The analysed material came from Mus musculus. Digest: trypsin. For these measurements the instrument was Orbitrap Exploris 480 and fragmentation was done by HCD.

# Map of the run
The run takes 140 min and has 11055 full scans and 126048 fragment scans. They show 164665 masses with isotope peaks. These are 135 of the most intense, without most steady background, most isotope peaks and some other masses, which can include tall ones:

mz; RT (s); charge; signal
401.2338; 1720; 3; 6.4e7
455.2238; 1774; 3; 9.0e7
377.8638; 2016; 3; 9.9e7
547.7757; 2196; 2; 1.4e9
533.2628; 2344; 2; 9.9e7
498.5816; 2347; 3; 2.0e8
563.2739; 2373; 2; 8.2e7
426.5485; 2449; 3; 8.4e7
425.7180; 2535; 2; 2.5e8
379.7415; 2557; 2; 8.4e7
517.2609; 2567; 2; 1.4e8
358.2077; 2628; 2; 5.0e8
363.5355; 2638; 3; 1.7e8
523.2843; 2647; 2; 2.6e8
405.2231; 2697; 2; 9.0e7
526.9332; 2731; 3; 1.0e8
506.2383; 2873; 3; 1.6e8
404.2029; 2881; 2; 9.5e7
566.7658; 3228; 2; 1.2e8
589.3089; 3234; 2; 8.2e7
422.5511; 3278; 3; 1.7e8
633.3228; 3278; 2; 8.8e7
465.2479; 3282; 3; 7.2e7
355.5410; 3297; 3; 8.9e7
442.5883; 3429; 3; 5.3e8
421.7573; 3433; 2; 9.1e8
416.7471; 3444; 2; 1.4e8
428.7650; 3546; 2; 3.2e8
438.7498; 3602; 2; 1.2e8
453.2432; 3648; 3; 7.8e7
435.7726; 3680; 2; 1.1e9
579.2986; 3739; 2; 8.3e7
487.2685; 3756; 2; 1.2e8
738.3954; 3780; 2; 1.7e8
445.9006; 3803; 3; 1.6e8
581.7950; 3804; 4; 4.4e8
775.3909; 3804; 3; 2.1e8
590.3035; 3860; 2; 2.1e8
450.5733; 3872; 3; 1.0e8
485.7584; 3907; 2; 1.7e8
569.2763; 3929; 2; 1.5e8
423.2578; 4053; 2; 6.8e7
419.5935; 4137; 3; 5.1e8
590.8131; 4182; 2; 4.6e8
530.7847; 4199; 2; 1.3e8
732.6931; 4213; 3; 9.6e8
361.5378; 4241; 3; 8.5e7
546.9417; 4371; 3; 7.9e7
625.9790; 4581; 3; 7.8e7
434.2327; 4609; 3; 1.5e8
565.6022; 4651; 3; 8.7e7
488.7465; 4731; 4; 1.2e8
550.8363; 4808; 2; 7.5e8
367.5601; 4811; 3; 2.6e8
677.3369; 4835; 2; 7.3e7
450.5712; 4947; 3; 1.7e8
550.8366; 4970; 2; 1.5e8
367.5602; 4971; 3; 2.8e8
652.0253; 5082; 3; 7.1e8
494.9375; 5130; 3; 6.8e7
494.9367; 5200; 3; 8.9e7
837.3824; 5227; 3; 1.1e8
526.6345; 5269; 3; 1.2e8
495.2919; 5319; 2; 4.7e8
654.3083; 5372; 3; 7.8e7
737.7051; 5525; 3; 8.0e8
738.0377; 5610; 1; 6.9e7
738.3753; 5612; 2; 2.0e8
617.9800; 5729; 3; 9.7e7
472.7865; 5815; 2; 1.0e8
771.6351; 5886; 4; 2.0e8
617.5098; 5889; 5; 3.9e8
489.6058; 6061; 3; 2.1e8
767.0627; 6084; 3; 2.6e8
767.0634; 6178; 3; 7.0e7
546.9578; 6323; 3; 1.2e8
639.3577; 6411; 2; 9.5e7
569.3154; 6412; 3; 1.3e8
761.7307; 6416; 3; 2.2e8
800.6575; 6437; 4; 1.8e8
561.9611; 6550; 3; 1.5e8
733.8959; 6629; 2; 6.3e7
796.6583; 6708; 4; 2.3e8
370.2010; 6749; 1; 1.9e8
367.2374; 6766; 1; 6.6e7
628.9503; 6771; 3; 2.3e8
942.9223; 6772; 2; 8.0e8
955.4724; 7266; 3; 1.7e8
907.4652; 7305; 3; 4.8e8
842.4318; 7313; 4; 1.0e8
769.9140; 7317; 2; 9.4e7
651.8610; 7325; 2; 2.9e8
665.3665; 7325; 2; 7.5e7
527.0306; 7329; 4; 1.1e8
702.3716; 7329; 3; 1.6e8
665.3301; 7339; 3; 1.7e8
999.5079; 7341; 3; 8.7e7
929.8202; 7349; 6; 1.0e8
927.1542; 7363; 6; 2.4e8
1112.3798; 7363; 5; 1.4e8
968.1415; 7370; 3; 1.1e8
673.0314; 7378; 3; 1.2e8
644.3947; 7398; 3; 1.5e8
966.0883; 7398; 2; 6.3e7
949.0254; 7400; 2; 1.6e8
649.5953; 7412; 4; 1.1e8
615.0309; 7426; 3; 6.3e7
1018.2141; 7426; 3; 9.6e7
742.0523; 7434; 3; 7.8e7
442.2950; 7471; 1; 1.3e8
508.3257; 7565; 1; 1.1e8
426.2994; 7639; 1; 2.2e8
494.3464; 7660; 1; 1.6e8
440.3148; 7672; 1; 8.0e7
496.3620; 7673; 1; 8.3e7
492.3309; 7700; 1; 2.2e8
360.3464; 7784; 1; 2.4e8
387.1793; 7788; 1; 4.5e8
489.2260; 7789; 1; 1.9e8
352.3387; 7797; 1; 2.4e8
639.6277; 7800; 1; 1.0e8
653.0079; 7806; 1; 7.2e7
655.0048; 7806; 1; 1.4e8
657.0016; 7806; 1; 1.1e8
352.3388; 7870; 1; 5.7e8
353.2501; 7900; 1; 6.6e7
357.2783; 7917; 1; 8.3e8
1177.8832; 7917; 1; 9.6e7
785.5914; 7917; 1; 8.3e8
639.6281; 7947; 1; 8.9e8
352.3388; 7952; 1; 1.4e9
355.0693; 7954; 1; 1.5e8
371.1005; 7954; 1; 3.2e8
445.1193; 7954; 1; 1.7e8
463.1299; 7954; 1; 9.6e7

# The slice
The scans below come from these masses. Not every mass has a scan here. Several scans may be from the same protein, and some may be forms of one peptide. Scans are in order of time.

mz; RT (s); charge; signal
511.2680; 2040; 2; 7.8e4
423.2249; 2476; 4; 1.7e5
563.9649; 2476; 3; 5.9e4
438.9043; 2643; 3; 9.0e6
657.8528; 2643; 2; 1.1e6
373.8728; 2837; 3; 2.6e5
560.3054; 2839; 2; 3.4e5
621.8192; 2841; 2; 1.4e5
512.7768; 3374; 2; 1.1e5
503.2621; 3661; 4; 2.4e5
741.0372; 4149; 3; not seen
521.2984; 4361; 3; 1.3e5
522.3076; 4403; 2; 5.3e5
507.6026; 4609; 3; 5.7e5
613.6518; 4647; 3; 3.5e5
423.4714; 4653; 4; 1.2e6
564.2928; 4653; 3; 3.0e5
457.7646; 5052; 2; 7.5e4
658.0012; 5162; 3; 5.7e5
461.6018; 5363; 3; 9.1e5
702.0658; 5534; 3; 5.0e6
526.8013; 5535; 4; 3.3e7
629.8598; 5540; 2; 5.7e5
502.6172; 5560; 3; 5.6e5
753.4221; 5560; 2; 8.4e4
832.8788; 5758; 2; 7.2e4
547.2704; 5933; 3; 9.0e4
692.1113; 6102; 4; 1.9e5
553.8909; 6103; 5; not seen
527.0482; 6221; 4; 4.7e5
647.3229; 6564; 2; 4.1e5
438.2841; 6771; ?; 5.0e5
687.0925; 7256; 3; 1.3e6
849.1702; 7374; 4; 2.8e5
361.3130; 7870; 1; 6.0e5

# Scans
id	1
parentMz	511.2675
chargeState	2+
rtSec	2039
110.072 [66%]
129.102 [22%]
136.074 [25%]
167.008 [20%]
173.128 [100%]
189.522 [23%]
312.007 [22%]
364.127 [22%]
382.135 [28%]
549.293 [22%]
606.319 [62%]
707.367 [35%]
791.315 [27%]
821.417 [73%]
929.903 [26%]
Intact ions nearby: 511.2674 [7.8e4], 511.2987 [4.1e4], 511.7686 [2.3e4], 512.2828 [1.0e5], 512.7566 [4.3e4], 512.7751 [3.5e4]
Peptide: SLNTGSSSIR
Est. probability: 90%
Source protein: TRAF-type zinc finger domain-containing protein 1 (Trafd1, Q3UDK1)
Identified fragments:
m/z 173.128: a2
m/z 821.417: y8
m/z 606.319: y6
m/z 707.367: y7
m/z 549.293: y5

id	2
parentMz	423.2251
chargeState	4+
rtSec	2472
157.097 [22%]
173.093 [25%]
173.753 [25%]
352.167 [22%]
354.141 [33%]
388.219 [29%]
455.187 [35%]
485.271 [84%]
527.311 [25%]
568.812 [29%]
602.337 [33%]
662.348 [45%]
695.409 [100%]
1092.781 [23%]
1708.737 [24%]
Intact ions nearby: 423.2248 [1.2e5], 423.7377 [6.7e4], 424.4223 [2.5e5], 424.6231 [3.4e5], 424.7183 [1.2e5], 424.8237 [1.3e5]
Peptide: TTDHVPSEKPLPSGPK
Est. probability: 90%
Source protein: TBC domain-containing protein kinase-like protein (Tbck, Q8BM85)
Identified fragments:
m/z 695.409: y7
m/z 485.271: y5
m/z 455.187: b4
m/z 354.141: int TDH
m/z 568.812: y11^2
m/z 388.219: y4

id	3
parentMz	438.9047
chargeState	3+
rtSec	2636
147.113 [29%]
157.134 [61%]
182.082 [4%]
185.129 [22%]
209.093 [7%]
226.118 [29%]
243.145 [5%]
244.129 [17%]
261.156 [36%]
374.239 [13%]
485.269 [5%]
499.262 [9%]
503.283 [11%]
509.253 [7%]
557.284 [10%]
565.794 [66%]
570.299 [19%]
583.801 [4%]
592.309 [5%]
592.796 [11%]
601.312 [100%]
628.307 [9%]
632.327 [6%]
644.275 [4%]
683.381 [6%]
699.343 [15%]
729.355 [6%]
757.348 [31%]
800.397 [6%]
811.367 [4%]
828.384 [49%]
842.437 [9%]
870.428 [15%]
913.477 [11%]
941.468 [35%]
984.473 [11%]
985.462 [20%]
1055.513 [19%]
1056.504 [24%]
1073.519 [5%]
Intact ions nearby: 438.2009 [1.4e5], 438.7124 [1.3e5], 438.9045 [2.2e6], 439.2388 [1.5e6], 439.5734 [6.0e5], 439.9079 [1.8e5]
Peptide: LAIRNDEELNK
Est. probability: 99%
Source protein: Histone H2A type 1-B (H2ac4, C0HKE1) (or a close relative)
Identified fragments:
m/z 601.312: y10^2
m/z 565.794: y9^2
m/z 157.134: a2
m/z 261.156: y2
m/z 941.468: b8
m/z 147.113: y1
m/z 185.129: b2
m/z 244.129: y2-NH3
m/z 374.239: y3
m/z 592.796: y10-NH3^2
m/z 913.477: a8
m/z 503.283: y4
m/z 557.284: y9-NH3^2
m/z 499.262: int IRND
m/z 509.253: y8^2
m/z 632.327: y5
m/z 683.381: b6
m/z 243.145: y2-H2O
m/z 592.309: y10-H2O^2
m/z 485.269: y4-H2O

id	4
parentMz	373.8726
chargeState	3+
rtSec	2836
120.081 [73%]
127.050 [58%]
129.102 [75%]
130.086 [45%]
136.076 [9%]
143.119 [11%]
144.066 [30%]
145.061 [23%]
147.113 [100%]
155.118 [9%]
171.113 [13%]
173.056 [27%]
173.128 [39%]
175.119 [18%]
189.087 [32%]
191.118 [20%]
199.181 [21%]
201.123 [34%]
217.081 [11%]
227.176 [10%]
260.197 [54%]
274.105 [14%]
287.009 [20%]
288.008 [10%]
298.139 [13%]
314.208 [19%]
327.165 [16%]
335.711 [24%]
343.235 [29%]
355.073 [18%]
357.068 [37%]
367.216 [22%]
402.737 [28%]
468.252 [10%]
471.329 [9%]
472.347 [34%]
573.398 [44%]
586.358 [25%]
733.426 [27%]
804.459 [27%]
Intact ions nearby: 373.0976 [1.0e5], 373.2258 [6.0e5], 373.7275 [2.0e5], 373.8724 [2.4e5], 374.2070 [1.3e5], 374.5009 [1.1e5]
Peptide: DTVAFDKPVK
Est. probability: 99%
Source protein: Peroxisomal N(1)-acetyl-spermine/spermidine oxidase (Paox, Q8C0L6)
Identified fragments:
m/z 147.113: y1
m/z 129.102: y1-H2O
m/z 120.081: imm(F)
m/z 130.086: y1-NH3
m/z 189.087: a2
m/z 343.235: y3
m/z 402.737: y7^2
m/z 733.426: y6
m/z 804.459: y7
m/z 586.358: y5
m/z 367.216: y6^2
m/z 298.139: b3-H2O
m/z 217.081: b2
m/z 471.329: y4

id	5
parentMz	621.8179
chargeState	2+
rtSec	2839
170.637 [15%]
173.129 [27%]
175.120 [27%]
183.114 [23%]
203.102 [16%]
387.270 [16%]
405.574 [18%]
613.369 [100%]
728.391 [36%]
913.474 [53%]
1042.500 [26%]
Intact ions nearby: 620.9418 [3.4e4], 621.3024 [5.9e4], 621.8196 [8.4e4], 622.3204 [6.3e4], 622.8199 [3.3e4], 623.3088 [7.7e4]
Peptide: VTEGQDPELVR
Est. probability: 99%
Source protein: Apolipoprotein B receptor (Apobr, Q8VBT6)
Identified fragments:
m/z 613.369: y5
m/z 913.474: y8
m/z 728.391: y6
m/z 173.129: a2
m/z 175.120: y1
m/z 1042.500: y9
m/z 183.114: b2-H2O
m/z 387.270: y3

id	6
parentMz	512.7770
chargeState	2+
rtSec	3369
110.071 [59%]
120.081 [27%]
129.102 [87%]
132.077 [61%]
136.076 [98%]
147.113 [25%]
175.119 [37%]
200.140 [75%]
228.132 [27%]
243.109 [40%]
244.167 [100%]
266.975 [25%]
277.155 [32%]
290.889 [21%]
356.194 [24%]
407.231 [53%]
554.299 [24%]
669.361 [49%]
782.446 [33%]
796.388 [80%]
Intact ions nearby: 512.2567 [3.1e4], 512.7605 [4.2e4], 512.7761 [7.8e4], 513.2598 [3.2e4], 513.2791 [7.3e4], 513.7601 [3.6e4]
Peptide: NQIYVYPK
Est. probability: 99%
Source protein: Dedicator of cytokinesis protein 10 (Dock10, Q8BZN6)
Identified fragments:
m/z 244.167: y2
m/z 136.076: imm(Y)
m/z 129.102: y1-H2O
m/z 407.231: y3
m/z 669.361: y5
m/z 243.109: b2
m/z 782.446: y6
m/z 277.155: int IY
m/z 147.113: y1
m/z 356.194: b3

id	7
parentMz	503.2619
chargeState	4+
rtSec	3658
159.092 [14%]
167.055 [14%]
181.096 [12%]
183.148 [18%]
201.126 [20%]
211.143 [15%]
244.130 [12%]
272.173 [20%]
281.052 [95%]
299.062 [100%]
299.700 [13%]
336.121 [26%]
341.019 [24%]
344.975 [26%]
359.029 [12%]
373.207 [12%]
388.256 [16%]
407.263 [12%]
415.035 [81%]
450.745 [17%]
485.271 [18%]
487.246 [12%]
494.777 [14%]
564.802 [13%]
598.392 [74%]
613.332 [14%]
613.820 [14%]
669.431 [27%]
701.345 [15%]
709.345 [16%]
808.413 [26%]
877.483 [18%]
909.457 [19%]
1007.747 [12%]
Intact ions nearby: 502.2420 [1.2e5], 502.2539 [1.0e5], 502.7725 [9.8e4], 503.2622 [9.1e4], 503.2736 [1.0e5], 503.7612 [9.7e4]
Peptide: WLKDNQPLDAKDVNPEK
Est. probability: 90%
Source protein: Hereditary hemochromatosis protein homolog (Hfe, P70387)
Identified fragments:
m/z 272.173: a2
m/z 450.745: y8^2
m/z 701.345: y6
m/z 613.332: y11^2
m/z 159.092: imm(W)
m/z 564.802: y10^2
m/z 244.130: y4^2
m/z 487.246: y4
m/z 373.207: y3

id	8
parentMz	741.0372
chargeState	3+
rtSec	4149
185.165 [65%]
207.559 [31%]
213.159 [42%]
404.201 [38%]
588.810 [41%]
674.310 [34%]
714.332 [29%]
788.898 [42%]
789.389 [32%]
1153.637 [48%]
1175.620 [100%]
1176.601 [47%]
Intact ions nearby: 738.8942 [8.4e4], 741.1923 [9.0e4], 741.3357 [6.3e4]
Peptide: VLM(+15.99)GNIGSGAEPYIKNPDSNK picked at isotope +1
Est. probability: 60%
Other candidates: other (confidence 40%)
Source protein: Dedicator of cytokinesis protein 10 (Dock10, Q8BZN6), if the peptide is right
Identified fragments:
m/z 1175.620: y10
m/z 185.165: a2
m/z 788.898: y15^2
m/z 213.159: b2
m/z 674.310: y6

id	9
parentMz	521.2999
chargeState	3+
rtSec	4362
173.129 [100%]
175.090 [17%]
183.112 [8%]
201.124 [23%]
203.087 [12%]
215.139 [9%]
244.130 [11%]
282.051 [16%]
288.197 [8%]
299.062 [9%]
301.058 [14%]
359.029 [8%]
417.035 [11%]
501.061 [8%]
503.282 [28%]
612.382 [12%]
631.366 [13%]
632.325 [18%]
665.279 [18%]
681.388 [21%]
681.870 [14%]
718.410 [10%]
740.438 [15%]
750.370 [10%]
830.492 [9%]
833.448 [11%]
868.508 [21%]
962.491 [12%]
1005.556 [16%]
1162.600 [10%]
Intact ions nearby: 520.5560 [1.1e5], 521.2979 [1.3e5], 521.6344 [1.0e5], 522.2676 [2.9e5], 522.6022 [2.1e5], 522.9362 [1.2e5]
Peptide: SLTAAIHQQLVQPR
Est. probability: 90%
Source protein: Active breakpoint cluster region-related protein (Abr, A0A571BG95)
Identified fragments:
m/z 173.129: a2
m/z 503.282: y8^2
m/z 201.124: b2
m/z 868.508: y7
m/z 681.388: y12^2
m/z 1005.556: y8
m/z 740.438: y6
m/z 612.382: y5
m/z 244.130: int TAA
m/z 215.139: int LT
m/z 183.112: b2-H2O

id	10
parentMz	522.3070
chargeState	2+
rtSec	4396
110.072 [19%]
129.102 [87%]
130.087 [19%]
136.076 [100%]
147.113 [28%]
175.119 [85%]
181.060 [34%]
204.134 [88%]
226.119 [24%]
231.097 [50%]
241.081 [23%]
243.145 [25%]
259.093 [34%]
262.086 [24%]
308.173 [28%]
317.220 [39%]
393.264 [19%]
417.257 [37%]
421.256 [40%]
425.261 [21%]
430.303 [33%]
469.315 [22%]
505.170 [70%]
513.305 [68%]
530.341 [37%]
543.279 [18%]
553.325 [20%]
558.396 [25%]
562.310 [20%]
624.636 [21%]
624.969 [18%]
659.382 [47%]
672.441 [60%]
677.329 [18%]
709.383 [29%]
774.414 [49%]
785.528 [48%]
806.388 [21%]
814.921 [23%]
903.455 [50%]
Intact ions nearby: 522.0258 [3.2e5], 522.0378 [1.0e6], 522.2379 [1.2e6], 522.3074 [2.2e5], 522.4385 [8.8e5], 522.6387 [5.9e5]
Peptide: EELNKLLGK
Est. probability: 99%
Source protein: Histone H2A type 2-A (Hist2h2aa1, Q6GSS7) (or a close relative)
Identified fragments:
m/z 204.134: y2
m/z 129.102: y1-H2O
m/z 513.305: precursor-H2O^2
m/z 672.441: y6
m/z 231.097: a2
m/z 785.528: y7
m/z 317.220: y3
m/z 259.093: b2
m/z 430.303: y4
m/z 709.383: b6-H2O
m/z 147.113: y1
m/z 558.396: y5
m/z 241.081: b2-H2O
m/z 469.315: int LNKL
m/z 393.264: y7^2
m/z 130.087: y1-NH3

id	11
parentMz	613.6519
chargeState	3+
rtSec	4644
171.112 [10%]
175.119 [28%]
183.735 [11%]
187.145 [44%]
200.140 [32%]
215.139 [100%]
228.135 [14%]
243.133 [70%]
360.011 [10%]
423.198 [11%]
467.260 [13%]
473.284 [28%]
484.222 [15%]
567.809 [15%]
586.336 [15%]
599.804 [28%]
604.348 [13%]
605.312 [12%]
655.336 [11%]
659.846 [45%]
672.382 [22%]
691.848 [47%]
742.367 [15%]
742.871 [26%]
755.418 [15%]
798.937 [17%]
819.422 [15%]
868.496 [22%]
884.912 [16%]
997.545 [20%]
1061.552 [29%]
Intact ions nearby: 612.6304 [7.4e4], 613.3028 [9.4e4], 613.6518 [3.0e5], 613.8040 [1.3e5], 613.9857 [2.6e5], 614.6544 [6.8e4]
Peptide: IEITPSHELM(+15.99)QAGGALR
Est. probability: 99%
Source protein: Nuclear factor of activated T-cells, cytoplasmic 2 (Nfatc2, Q60591)
Identified fragments:
m/z 215.139: a2
m/z 243.133: b2
m/z 691.848: y13^2
m/z 659.846: y13-CH4SO^2
m/z 1061.552: y10
m/z 473.284: y5
m/z 599.804: y11^2
m/z 175.119: y1
m/z 742.871: y14^2 13C
m/z 672.382: y7
m/z 997.545: y10-CH4SO
m/z 819.422: y8
m/z 567.809: y11-CH4SO^2
m/z 742.367: y14^2
m/z 755.418: y8-CH4SO
m/z 423.198: int TPSH

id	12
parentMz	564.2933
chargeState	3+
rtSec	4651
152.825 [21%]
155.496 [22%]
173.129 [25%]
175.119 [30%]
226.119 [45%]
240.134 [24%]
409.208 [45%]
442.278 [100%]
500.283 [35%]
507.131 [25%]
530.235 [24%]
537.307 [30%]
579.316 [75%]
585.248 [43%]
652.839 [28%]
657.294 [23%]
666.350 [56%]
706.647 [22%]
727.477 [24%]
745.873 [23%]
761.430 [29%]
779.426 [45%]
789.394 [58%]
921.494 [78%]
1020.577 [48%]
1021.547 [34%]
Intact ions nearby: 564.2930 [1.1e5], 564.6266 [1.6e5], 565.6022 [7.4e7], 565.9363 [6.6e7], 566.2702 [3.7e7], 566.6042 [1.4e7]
Peptide: ISADFHVDLNHPAVR
Est. probability: 99%
Source protein: Dedicator of cytokinesis protein 10 (Dock10, Q8BZN6)
Identified fragments:
m/z 442.278: y4
m/z 921.494: y8
m/z 579.316: y10^2
m/z 789.394: y14^2
m/z 1020.577: y9
m/z 175.119: y1
m/z 652.839: y11^2
m/z 173.129: a2
m/z 745.873: y13^2

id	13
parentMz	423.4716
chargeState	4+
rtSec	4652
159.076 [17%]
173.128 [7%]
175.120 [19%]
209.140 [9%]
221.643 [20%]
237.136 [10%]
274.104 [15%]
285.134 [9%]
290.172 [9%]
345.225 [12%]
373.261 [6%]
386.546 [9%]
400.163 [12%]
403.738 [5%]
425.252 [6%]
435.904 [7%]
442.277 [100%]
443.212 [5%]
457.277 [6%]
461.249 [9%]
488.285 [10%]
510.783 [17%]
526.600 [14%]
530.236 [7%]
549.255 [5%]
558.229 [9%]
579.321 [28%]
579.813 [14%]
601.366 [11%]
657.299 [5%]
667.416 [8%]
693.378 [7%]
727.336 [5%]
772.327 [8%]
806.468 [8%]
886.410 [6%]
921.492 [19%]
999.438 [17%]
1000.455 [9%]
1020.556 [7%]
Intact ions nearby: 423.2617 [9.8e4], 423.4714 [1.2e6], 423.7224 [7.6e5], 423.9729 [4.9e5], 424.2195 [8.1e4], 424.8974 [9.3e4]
The same neutral mass as scan 12, in a different charge state and at about the same time. The peaks in common include scan 12's y1, y4, y8, y9 and y10^2.
Peptide: ISADFHVDLNHPAVR
Est. probability: 99%
Source protein: Dedicator of cytokinesis protein 10 (Dock10, Q8BZN6)
Identified fragments:
m/z 442.277: y4
m/z 579.321: y10^2
m/z 221.643: y4^2
m/z 921.492: y8
m/z 175.120: y1
m/z 510.783: y9^2
m/z 159.076: int SA
m/z 274.104: int SAD
m/z 526.600: y14^3
m/z 345.225: y3
m/z 400.163: int DFH
m/z 237.136: int HV
m/z 290.172: y5^2
m/z 386.546: y10^3
m/z 461.249: y8^2
m/z 209.140: int HV-CO
m/z 285.134: int FH
m/z 806.468: y7
m/z 1020.556: y9
m/z 173.128: a2
m/z 693.378: y6
m/z 425.252: y4-NH3
m/z 443.212: b8^2
m/z 403.738: y7^2

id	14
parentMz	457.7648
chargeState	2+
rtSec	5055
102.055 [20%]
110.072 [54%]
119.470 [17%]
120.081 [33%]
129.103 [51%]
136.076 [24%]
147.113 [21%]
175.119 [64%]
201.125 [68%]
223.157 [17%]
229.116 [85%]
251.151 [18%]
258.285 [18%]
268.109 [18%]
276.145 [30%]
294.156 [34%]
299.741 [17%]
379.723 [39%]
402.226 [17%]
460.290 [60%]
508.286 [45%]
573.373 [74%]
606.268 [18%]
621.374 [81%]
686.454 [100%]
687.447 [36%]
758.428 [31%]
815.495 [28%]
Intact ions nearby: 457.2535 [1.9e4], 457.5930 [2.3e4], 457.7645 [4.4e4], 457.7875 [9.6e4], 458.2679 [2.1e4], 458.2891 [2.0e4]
Peptide: unassigned

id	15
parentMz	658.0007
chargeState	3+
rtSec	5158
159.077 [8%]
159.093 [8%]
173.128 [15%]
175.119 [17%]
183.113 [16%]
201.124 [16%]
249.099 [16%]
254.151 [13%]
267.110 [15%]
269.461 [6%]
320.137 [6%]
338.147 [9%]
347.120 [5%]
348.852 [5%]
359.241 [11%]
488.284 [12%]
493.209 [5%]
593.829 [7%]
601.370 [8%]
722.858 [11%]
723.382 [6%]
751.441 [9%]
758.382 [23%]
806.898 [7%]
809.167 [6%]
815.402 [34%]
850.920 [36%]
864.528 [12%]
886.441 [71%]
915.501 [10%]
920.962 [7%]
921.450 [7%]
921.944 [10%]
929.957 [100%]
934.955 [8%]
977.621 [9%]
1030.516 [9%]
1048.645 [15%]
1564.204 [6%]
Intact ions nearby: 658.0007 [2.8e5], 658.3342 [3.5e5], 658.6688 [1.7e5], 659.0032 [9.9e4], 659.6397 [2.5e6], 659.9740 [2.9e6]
Peptide: ISAANAEERDQWIEAIR
Est. probability: 99%
Source protein: Cytohesin-4 (Cyth4, Q80YW0)
Identified fragments:
m/z 929.957: y16^2
m/z 886.441: y15^2
m/z 850.920: y14^2
m/z 815.402: y13^2
m/z 758.382: y12^2
m/z 175.119: y1
m/z 201.124: b2
m/z 183.113: b2-H2O
m/z 173.128: a2
m/z 254.151: b3-H2O
m/z 488.284: y4
m/z 722.858: y11^2
m/z 359.241: y3
m/z 915.501: y7
m/z 921.944: y16-NH3^2 13C
m/z 601.370: y5
m/z 159.077: int SA
m/z 159.093: imm(W)
m/z 806.898: y13-NH3^2
m/z 921.450: y16-NH3^2
m/z 920.962: y16-H2O^2

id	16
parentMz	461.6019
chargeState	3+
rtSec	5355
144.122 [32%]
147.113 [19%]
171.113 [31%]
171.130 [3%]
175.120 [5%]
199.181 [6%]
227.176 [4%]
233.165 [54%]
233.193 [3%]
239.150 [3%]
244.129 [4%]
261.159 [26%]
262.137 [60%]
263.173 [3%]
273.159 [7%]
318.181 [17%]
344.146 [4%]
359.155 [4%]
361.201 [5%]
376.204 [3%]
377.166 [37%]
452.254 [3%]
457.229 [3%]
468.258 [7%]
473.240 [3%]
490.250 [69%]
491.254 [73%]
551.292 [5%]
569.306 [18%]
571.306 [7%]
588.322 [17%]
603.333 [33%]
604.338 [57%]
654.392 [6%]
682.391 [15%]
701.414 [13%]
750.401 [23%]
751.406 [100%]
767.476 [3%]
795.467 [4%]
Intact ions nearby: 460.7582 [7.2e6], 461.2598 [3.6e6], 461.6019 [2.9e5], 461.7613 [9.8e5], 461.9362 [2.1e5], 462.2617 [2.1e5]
Peptide: VRPDTIIQVWR
Est. probability: 90%
Source protein: Beta-hexosaminidase subunit alpha (Hexa, P29416)
Identified fragments:
m/z 569.306: b5
m/z 588.322: y4
m/z 682.391: b6
m/z 701.414: y5
m/z 571.306: y4-NH3
m/z 468.258: b4
m/z 654.392: a6
m/z 175.120: y1
m/z 551.292: b5-H2O
m/z 361.201: y2
m/z 795.467: b7
m/z 239.150: b2-NH3
m/z 767.476: a7
Likely co-fragmented peptide: GLFIIDDK [z=2] - y1 147.113, b2 171.113, b3 318.181, y3 377.166, y4 490.250, y5 603.333, y6 750.401

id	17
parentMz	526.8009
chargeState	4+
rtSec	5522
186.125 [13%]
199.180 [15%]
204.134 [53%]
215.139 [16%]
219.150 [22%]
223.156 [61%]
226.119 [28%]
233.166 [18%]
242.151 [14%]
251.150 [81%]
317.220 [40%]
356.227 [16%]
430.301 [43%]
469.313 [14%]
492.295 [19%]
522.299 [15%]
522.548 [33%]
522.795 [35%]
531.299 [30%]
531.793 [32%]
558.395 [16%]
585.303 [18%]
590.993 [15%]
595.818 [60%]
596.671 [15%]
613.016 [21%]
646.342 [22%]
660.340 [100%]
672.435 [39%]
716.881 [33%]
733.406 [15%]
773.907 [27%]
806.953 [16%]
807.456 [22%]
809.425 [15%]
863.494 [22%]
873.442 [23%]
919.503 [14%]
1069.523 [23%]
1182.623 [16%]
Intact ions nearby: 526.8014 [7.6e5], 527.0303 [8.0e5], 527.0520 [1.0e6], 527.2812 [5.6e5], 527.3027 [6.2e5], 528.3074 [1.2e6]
Against scan 10, this peptide measures about 1060.58 Da heavier. The peaks in common include that scan's y2, y3, y4, y5 and y6.
Peptide: HLQLAIRNDEELNKLLGK
Est. probability: 99%
Source protein: Histone H2A type 2-A (Hist2h2aa1, Q6GSS7) (or a close relative)
Identified fragments:
m/z 660.340: b11^2
m/z 251.150: b2
m/z 223.156: a2
m/z 595.818: b10^2
m/z 204.134: y2
m/z 430.301: y4
m/z 317.220: y3
m/z 672.435: y6
m/z 522.795: precursor-NH3^4 13C
m/z 716.881: b12^2
m/z 522.548: precursor-NH3^4
m/z 531.299: b9^2
m/z 773.907: b13^2
m/z 807.456: y14^2 13C
m/z 863.494: y15^2
m/z 492.295: b4
m/z 806.953: y14^2
m/z 558.395: y5
m/z 356.227: int LNK
m/z 596.671: b15^3
m/z 522.299: y9^2
m/z 469.313: int LNKL
m/z 242.151: int LQ
m/z 186.125: y2-H2O

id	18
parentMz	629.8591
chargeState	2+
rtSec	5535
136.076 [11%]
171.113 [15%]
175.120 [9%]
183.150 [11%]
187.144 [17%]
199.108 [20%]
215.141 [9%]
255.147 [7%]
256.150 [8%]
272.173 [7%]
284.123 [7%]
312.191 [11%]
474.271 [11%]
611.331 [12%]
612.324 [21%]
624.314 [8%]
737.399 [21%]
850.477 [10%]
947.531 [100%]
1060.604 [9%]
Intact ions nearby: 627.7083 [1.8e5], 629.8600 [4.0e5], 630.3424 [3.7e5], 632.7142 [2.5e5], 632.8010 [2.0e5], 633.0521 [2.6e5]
Peptide: TPIPILTYQGR
Est. probability: 99%
Source protein: D-glutamate cyclase, mitochondrial (Dglucy, Q8BH86)
Identified fragments:
m/z 947.531: y8
m/z 737.399: y6
m/z 199.108: b2
m/z 187.144: int LT-CO
m/z 171.113: a2
m/z 474.271: y8^2
m/z 312.191: b3
m/z 136.076: imm(Y)
m/z 850.477: y7
m/z 175.120: y1
m/z 215.141: int LT
m/z 1060.604: y9
m/z 624.314: y5

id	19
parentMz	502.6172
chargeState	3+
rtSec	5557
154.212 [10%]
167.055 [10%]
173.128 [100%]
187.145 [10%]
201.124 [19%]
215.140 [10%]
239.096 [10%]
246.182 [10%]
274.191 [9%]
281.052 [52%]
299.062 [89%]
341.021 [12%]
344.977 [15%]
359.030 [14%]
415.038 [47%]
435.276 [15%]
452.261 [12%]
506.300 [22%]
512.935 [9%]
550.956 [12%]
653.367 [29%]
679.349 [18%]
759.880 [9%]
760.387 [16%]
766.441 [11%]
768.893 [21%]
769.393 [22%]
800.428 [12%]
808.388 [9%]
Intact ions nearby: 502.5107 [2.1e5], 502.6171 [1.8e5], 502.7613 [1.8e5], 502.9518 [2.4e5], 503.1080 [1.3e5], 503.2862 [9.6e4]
Peptide: TVLTTSHLFPYVK
Est. probability: 99%
Source protein: Dedicator of cytokinesis protein 10 (Dock10, Q8BZN6)
Identified fragments:
m/z 173.128: a2
m/z 653.367: y5
m/z 506.300: y4
m/z 201.124: b2
m/z 452.261: y7^2
m/z 246.182: y2

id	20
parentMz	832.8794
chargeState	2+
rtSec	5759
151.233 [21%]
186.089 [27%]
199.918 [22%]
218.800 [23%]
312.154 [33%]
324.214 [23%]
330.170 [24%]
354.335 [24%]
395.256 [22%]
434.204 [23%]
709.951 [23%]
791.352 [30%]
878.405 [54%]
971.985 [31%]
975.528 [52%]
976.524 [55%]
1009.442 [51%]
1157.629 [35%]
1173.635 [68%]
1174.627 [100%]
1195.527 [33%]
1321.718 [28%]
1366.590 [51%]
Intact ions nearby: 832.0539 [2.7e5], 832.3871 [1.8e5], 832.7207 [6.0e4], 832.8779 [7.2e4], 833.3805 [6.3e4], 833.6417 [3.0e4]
Peptide: GQLGNWMSPDEFQR
Est. probability: 90%
Source protein: Phosphoenolpyruvate carboxykinase [GTP], mitochondrial (Pck2, Q8BH04)
Identified fragments:
m/z 878.405: y7
m/z 1009.442: y8
m/z 1366.590: y11
m/z 1195.527: y9
m/z 186.089: b2

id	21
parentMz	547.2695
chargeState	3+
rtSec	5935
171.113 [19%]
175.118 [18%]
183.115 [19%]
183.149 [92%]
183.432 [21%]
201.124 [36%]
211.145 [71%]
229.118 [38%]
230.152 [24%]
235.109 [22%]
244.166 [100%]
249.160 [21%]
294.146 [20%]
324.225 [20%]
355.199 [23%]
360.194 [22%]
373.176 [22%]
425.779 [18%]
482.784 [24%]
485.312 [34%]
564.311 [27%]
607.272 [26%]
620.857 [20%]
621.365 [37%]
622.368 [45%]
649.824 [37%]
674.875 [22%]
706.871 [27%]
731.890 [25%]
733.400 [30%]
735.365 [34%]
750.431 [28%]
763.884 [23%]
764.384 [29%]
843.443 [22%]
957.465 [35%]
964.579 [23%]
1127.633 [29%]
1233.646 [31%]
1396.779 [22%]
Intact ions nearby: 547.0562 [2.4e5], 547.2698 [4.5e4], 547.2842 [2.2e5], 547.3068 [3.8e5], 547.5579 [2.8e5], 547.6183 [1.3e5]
Peptide: unidentified

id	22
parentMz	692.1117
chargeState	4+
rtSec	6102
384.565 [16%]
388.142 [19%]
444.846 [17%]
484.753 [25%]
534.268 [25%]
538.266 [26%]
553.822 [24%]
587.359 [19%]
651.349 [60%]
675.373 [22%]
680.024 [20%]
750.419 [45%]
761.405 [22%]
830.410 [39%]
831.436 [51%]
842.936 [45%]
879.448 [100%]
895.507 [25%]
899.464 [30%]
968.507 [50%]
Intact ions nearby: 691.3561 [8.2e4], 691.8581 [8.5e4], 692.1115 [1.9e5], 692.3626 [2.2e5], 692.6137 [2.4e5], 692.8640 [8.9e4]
Peptide: KGSFNPVTHIYTAQDVKEVIEYAR
Est. probability: 90%
Source protein: Beta-hexosaminidase subunit alpha (Hexa, P29416)
Identified fragments:
m/z 879.448: y7
m/z 651.349: y5
m/z 831.436: b8
m/z 968.507: b9
m/z 842.936: y14^2
m/z 750.419: y6
m/z 830.410: b15^2
m/z 899.464: y15^2
m/z 538.266: y4
m/z 534.268: b5
m/z 484.753: b9^2
m/z 553.822: y9^2
m/z 761.405: y13^2

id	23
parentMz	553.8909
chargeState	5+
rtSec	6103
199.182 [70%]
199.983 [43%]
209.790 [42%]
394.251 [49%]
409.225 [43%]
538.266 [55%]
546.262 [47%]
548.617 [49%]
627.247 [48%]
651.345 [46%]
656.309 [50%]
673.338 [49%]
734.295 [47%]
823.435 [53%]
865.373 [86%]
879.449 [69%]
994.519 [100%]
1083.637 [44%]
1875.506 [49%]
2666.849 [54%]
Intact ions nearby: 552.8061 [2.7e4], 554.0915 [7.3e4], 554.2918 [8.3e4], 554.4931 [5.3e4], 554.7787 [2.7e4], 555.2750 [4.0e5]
Same neutral mass as scan 22, in a different charge state and at about the same time. Shared peaks include scan 22's y4, y5 and y7.
Peptide: KGSFNPVTHIYTAQDVKEVIEYAR
Est. probability: 60%
Other candidates: other (confidence 40%)
Source protein: Beta-hexosaminidase subunit alpha (Hexa, P29416), if the peptide is right
Identified fragments:
m/z 879.449: y7
m/z 538.266: y4
m/z 673.338: b12^2
m/z 651.345: y5
m/z 409.225: y3

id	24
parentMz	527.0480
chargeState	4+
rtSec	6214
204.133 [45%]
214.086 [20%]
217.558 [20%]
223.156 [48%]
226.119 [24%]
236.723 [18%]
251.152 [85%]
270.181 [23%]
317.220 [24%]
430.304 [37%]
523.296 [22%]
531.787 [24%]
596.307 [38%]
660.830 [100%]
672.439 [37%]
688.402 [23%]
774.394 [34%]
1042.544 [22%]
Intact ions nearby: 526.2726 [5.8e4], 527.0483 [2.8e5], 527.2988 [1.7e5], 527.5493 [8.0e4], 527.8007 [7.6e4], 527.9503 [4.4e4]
Compared with scan 17, the neutral mass is about 0.99 Da heavier. Recurring here: that scan's b2, y2, y3, y4 and y6. Moved by the same mass, divided by the ion's charge: that scan's b9^2 to 531.787, b10^2 to 596.307, b11^2 to 660.830, b13^2 to 774.394.
Peptide: HLQLAIRN(+0.98)DEELNKLLGK
Est. probability: 60%
Other candidates: HLQ(+0.98)LAIRNDEELNKLLGK (confidence 35%)
Same sequence; the site is what is uncertain.
Source protein: Histone H2A type 2-A (Hist2h2aa1, Q6GSS7) (or a close relative)
Identified fragments (top candidate):
m/z 660.830: b11^2
m/z 251.152: b2
m/z 223.156: a2
m/z 204.133: y2
m/z 596.307: b10^2
m/z 430.304: y4
m/z 672.439: y6
m/z 774.394: b13^2
m/z 531.787: b9^2
m/z 317.220: y3

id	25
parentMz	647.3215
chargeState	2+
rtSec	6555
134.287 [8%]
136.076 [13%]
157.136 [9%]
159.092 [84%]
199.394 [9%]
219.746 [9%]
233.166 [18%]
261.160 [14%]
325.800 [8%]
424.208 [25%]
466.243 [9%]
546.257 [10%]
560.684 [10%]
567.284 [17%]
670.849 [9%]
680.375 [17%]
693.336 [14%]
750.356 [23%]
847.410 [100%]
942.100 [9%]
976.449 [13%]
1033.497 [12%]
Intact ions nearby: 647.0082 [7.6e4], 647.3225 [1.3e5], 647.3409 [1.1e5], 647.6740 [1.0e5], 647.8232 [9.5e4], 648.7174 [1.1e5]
Peptide: FLWPGFGENAR
Est. probability: 99%
Source protein: Phosphoenolpyruvate carboxykinase [GTP], mitochondrial (Pck2, Q8BH04)
Identified fragments:
m/z 847.410: y8
m/z 159.092: imm(W)
m/z 424.208: y8^2
m/z 750.356: y7
m/z 233.166: a2
m/z 693.336: y6
m/z 261.160: b2
m/z 1033.497: y9
m/z 546.257: y5

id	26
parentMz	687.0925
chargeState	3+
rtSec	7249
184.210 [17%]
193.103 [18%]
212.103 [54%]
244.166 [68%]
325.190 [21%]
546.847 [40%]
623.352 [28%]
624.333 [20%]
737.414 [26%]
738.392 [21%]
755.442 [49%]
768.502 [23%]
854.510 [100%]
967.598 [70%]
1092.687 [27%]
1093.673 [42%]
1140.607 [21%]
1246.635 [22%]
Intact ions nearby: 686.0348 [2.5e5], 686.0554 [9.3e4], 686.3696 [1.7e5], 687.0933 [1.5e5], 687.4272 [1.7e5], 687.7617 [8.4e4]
Peptide: KVTIAQGGVLPNIQAVLLPK
Est. probability: 90%
Source protein: Histone H2A type 2-A (Hist2h2aa1, Q6GSS7) (or a close relative)
Identified fragments:
m/z 854.510: b9
m/z 967.598: b10
m/z 244.166: y2
m/z 212.103: int PN
m/z 755.442: b8
m/z 546.847: y10^2
m/z 623.352: int PNIQAV
m/z 1092.687: y10
m/z 737.414: b15-NH3^2
m/z 768.502: y7
m/z 325.190: int LPN

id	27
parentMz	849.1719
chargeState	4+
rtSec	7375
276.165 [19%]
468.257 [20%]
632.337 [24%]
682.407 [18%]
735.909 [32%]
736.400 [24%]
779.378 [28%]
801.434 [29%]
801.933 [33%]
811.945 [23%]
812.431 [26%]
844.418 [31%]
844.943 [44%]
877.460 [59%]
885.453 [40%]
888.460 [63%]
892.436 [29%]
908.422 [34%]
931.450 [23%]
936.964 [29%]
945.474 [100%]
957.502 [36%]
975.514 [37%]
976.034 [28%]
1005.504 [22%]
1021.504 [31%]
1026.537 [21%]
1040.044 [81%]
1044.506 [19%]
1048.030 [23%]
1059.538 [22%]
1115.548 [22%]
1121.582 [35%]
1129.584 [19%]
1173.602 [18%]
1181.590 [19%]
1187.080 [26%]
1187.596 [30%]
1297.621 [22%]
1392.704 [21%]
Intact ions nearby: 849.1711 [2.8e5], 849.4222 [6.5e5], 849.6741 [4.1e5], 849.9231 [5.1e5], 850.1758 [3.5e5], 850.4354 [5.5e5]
Peptide: VRPDTIIQVWREEMPVEYMLEM(+15.99)QDITR
Est. probability: 90%
Source protein: Beta-hexosaminidase subunit alpha (Hexa, P29416)
Identified fragments:
m/z 1040.044: b17^2
m/z 877.460: b14^2
m/z 975.514: b16^2
m/z 957.502: y8-CH4SO
m/z 1121.582: b18^2
m/z 908.422: y7
m/z 844.418: y7-CH4SO
m/z 1021.504: y8
m/z 779.378: y6
m/z 1187.080: b19^2
m/z 632.337: y5
m/z 811.945: b13^2
m/z 468.257: b4
m/z 276.165: y2

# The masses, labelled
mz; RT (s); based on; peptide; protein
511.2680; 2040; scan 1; SLNTGSSSIR; Trafd1
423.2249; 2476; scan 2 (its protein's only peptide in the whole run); TTDHVPSEKPLPSGPK; Tbck (rests on one peptide)
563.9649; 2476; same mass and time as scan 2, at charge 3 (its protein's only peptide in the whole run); TTDHVPSEKPLPSGPK; Tbck (rests on one peptide)
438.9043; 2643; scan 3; LAIRNDEELNK; H2ac4 (or a close relative)
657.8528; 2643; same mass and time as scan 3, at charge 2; LAIRNDEELNK; H2ac4 (or a close relative)
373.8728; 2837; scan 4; DTVAFDKPVK; Paox
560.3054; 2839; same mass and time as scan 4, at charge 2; DTVAFDKPVK; Paox
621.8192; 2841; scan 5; VTEGQDPELVR; Apobr
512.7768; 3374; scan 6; NQIYVYPK; Dock10
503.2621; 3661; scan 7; WLKDNQPLDAKDVNPEK; Hfe
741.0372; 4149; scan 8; VLM(+15.99)GNIGSGAEPYIKNPDSNK picked at isotope +1 (uncertain); Dock10, if the peptide is right
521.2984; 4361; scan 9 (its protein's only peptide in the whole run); SLTAAIHQQLVQPR; Abr (rests on one peptide)
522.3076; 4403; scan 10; EELNKLLGK; Hist2h2aa1 (or a close relative)
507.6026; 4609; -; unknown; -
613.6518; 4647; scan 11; IEITPSHELM(+15.99)QAGGALR; Nfatc2
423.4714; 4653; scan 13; ISADFHVDLNHPAVR; Dock10
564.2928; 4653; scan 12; ISADFHVDLNHPAVR; Dock10
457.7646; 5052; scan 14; unknown; -
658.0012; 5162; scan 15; ISAANAEERDQWIEAIR; Cyth4
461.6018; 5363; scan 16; VRPDTIIQVWR; Hexa
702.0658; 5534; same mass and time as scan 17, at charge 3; HLQLAIRNDEELNKLLGK; Hist2h2aa1 (or a close relative)
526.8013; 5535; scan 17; HLQLAIRNDEELNKLLGK; Hist2h2aa1 (or a close relative)
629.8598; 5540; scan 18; TPIPILTYQGR; Dglucy
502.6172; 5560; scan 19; TVLTTSHLFPYVK; Dock10
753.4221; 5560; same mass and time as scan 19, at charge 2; TVLTTSHLFPYVK; Dock10
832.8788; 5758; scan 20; GQLGNWMSPDEFQR; Pck2
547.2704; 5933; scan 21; unknown; -
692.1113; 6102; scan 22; KGSFNPVTHIYTAQDVKEVIEYAR; Hexa
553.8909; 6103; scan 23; KGSFNPVTHIYTAQDVKEVIEYAR (uncertain); Hexa, if the peptide is right
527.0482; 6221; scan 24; HLQLAIRN(+0.98)DEELNKLLGK (site uncertain); Hist2h2aa1 (or a close relative)
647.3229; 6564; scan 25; FLWPGFGENAR; Pck2
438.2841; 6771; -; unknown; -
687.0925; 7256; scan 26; KVTIAQGGVLPNIQAVLLPK; Hist2h2aa1 (or a close relative)
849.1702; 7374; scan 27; VRPDTIIQVWREEMPVEYMLEM(+15.99)QDITR; Hexa
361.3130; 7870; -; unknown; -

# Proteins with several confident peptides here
- Scans 6, 12, 13 and 19: 3 peptides of Dedicator of cytokinesis protein 10 (Dock10, Q8BZN6). These scans cover residues 438-452, 673-680 and 2001-2013 of its 2187 residues. Scan 8 may belong here too.
- Scans 10, 17, 24 and 26: 3 peptides of Histone H2A type 2-A (Hist2h2aa1, Q6GSS7). These scans cover residues 83-119 of its 130 residues. Each could also come from a close relative.
- Scans 16, 22 and 27: 3 peptides of Beta-hexosaminidase subunit alpha (Hexa, P29416). These scans cover residues 224-247 and 382-408 of its 528 residues. Scan 23 may belong here too.
- Scans 20 and 25: 2 peptides of Phosphoenolpyruvate carboxykinase [GTP], mitochondrial (Pck2, Q8BH04). These scans cover residues 129-142 and 543-553 of its 640 residues.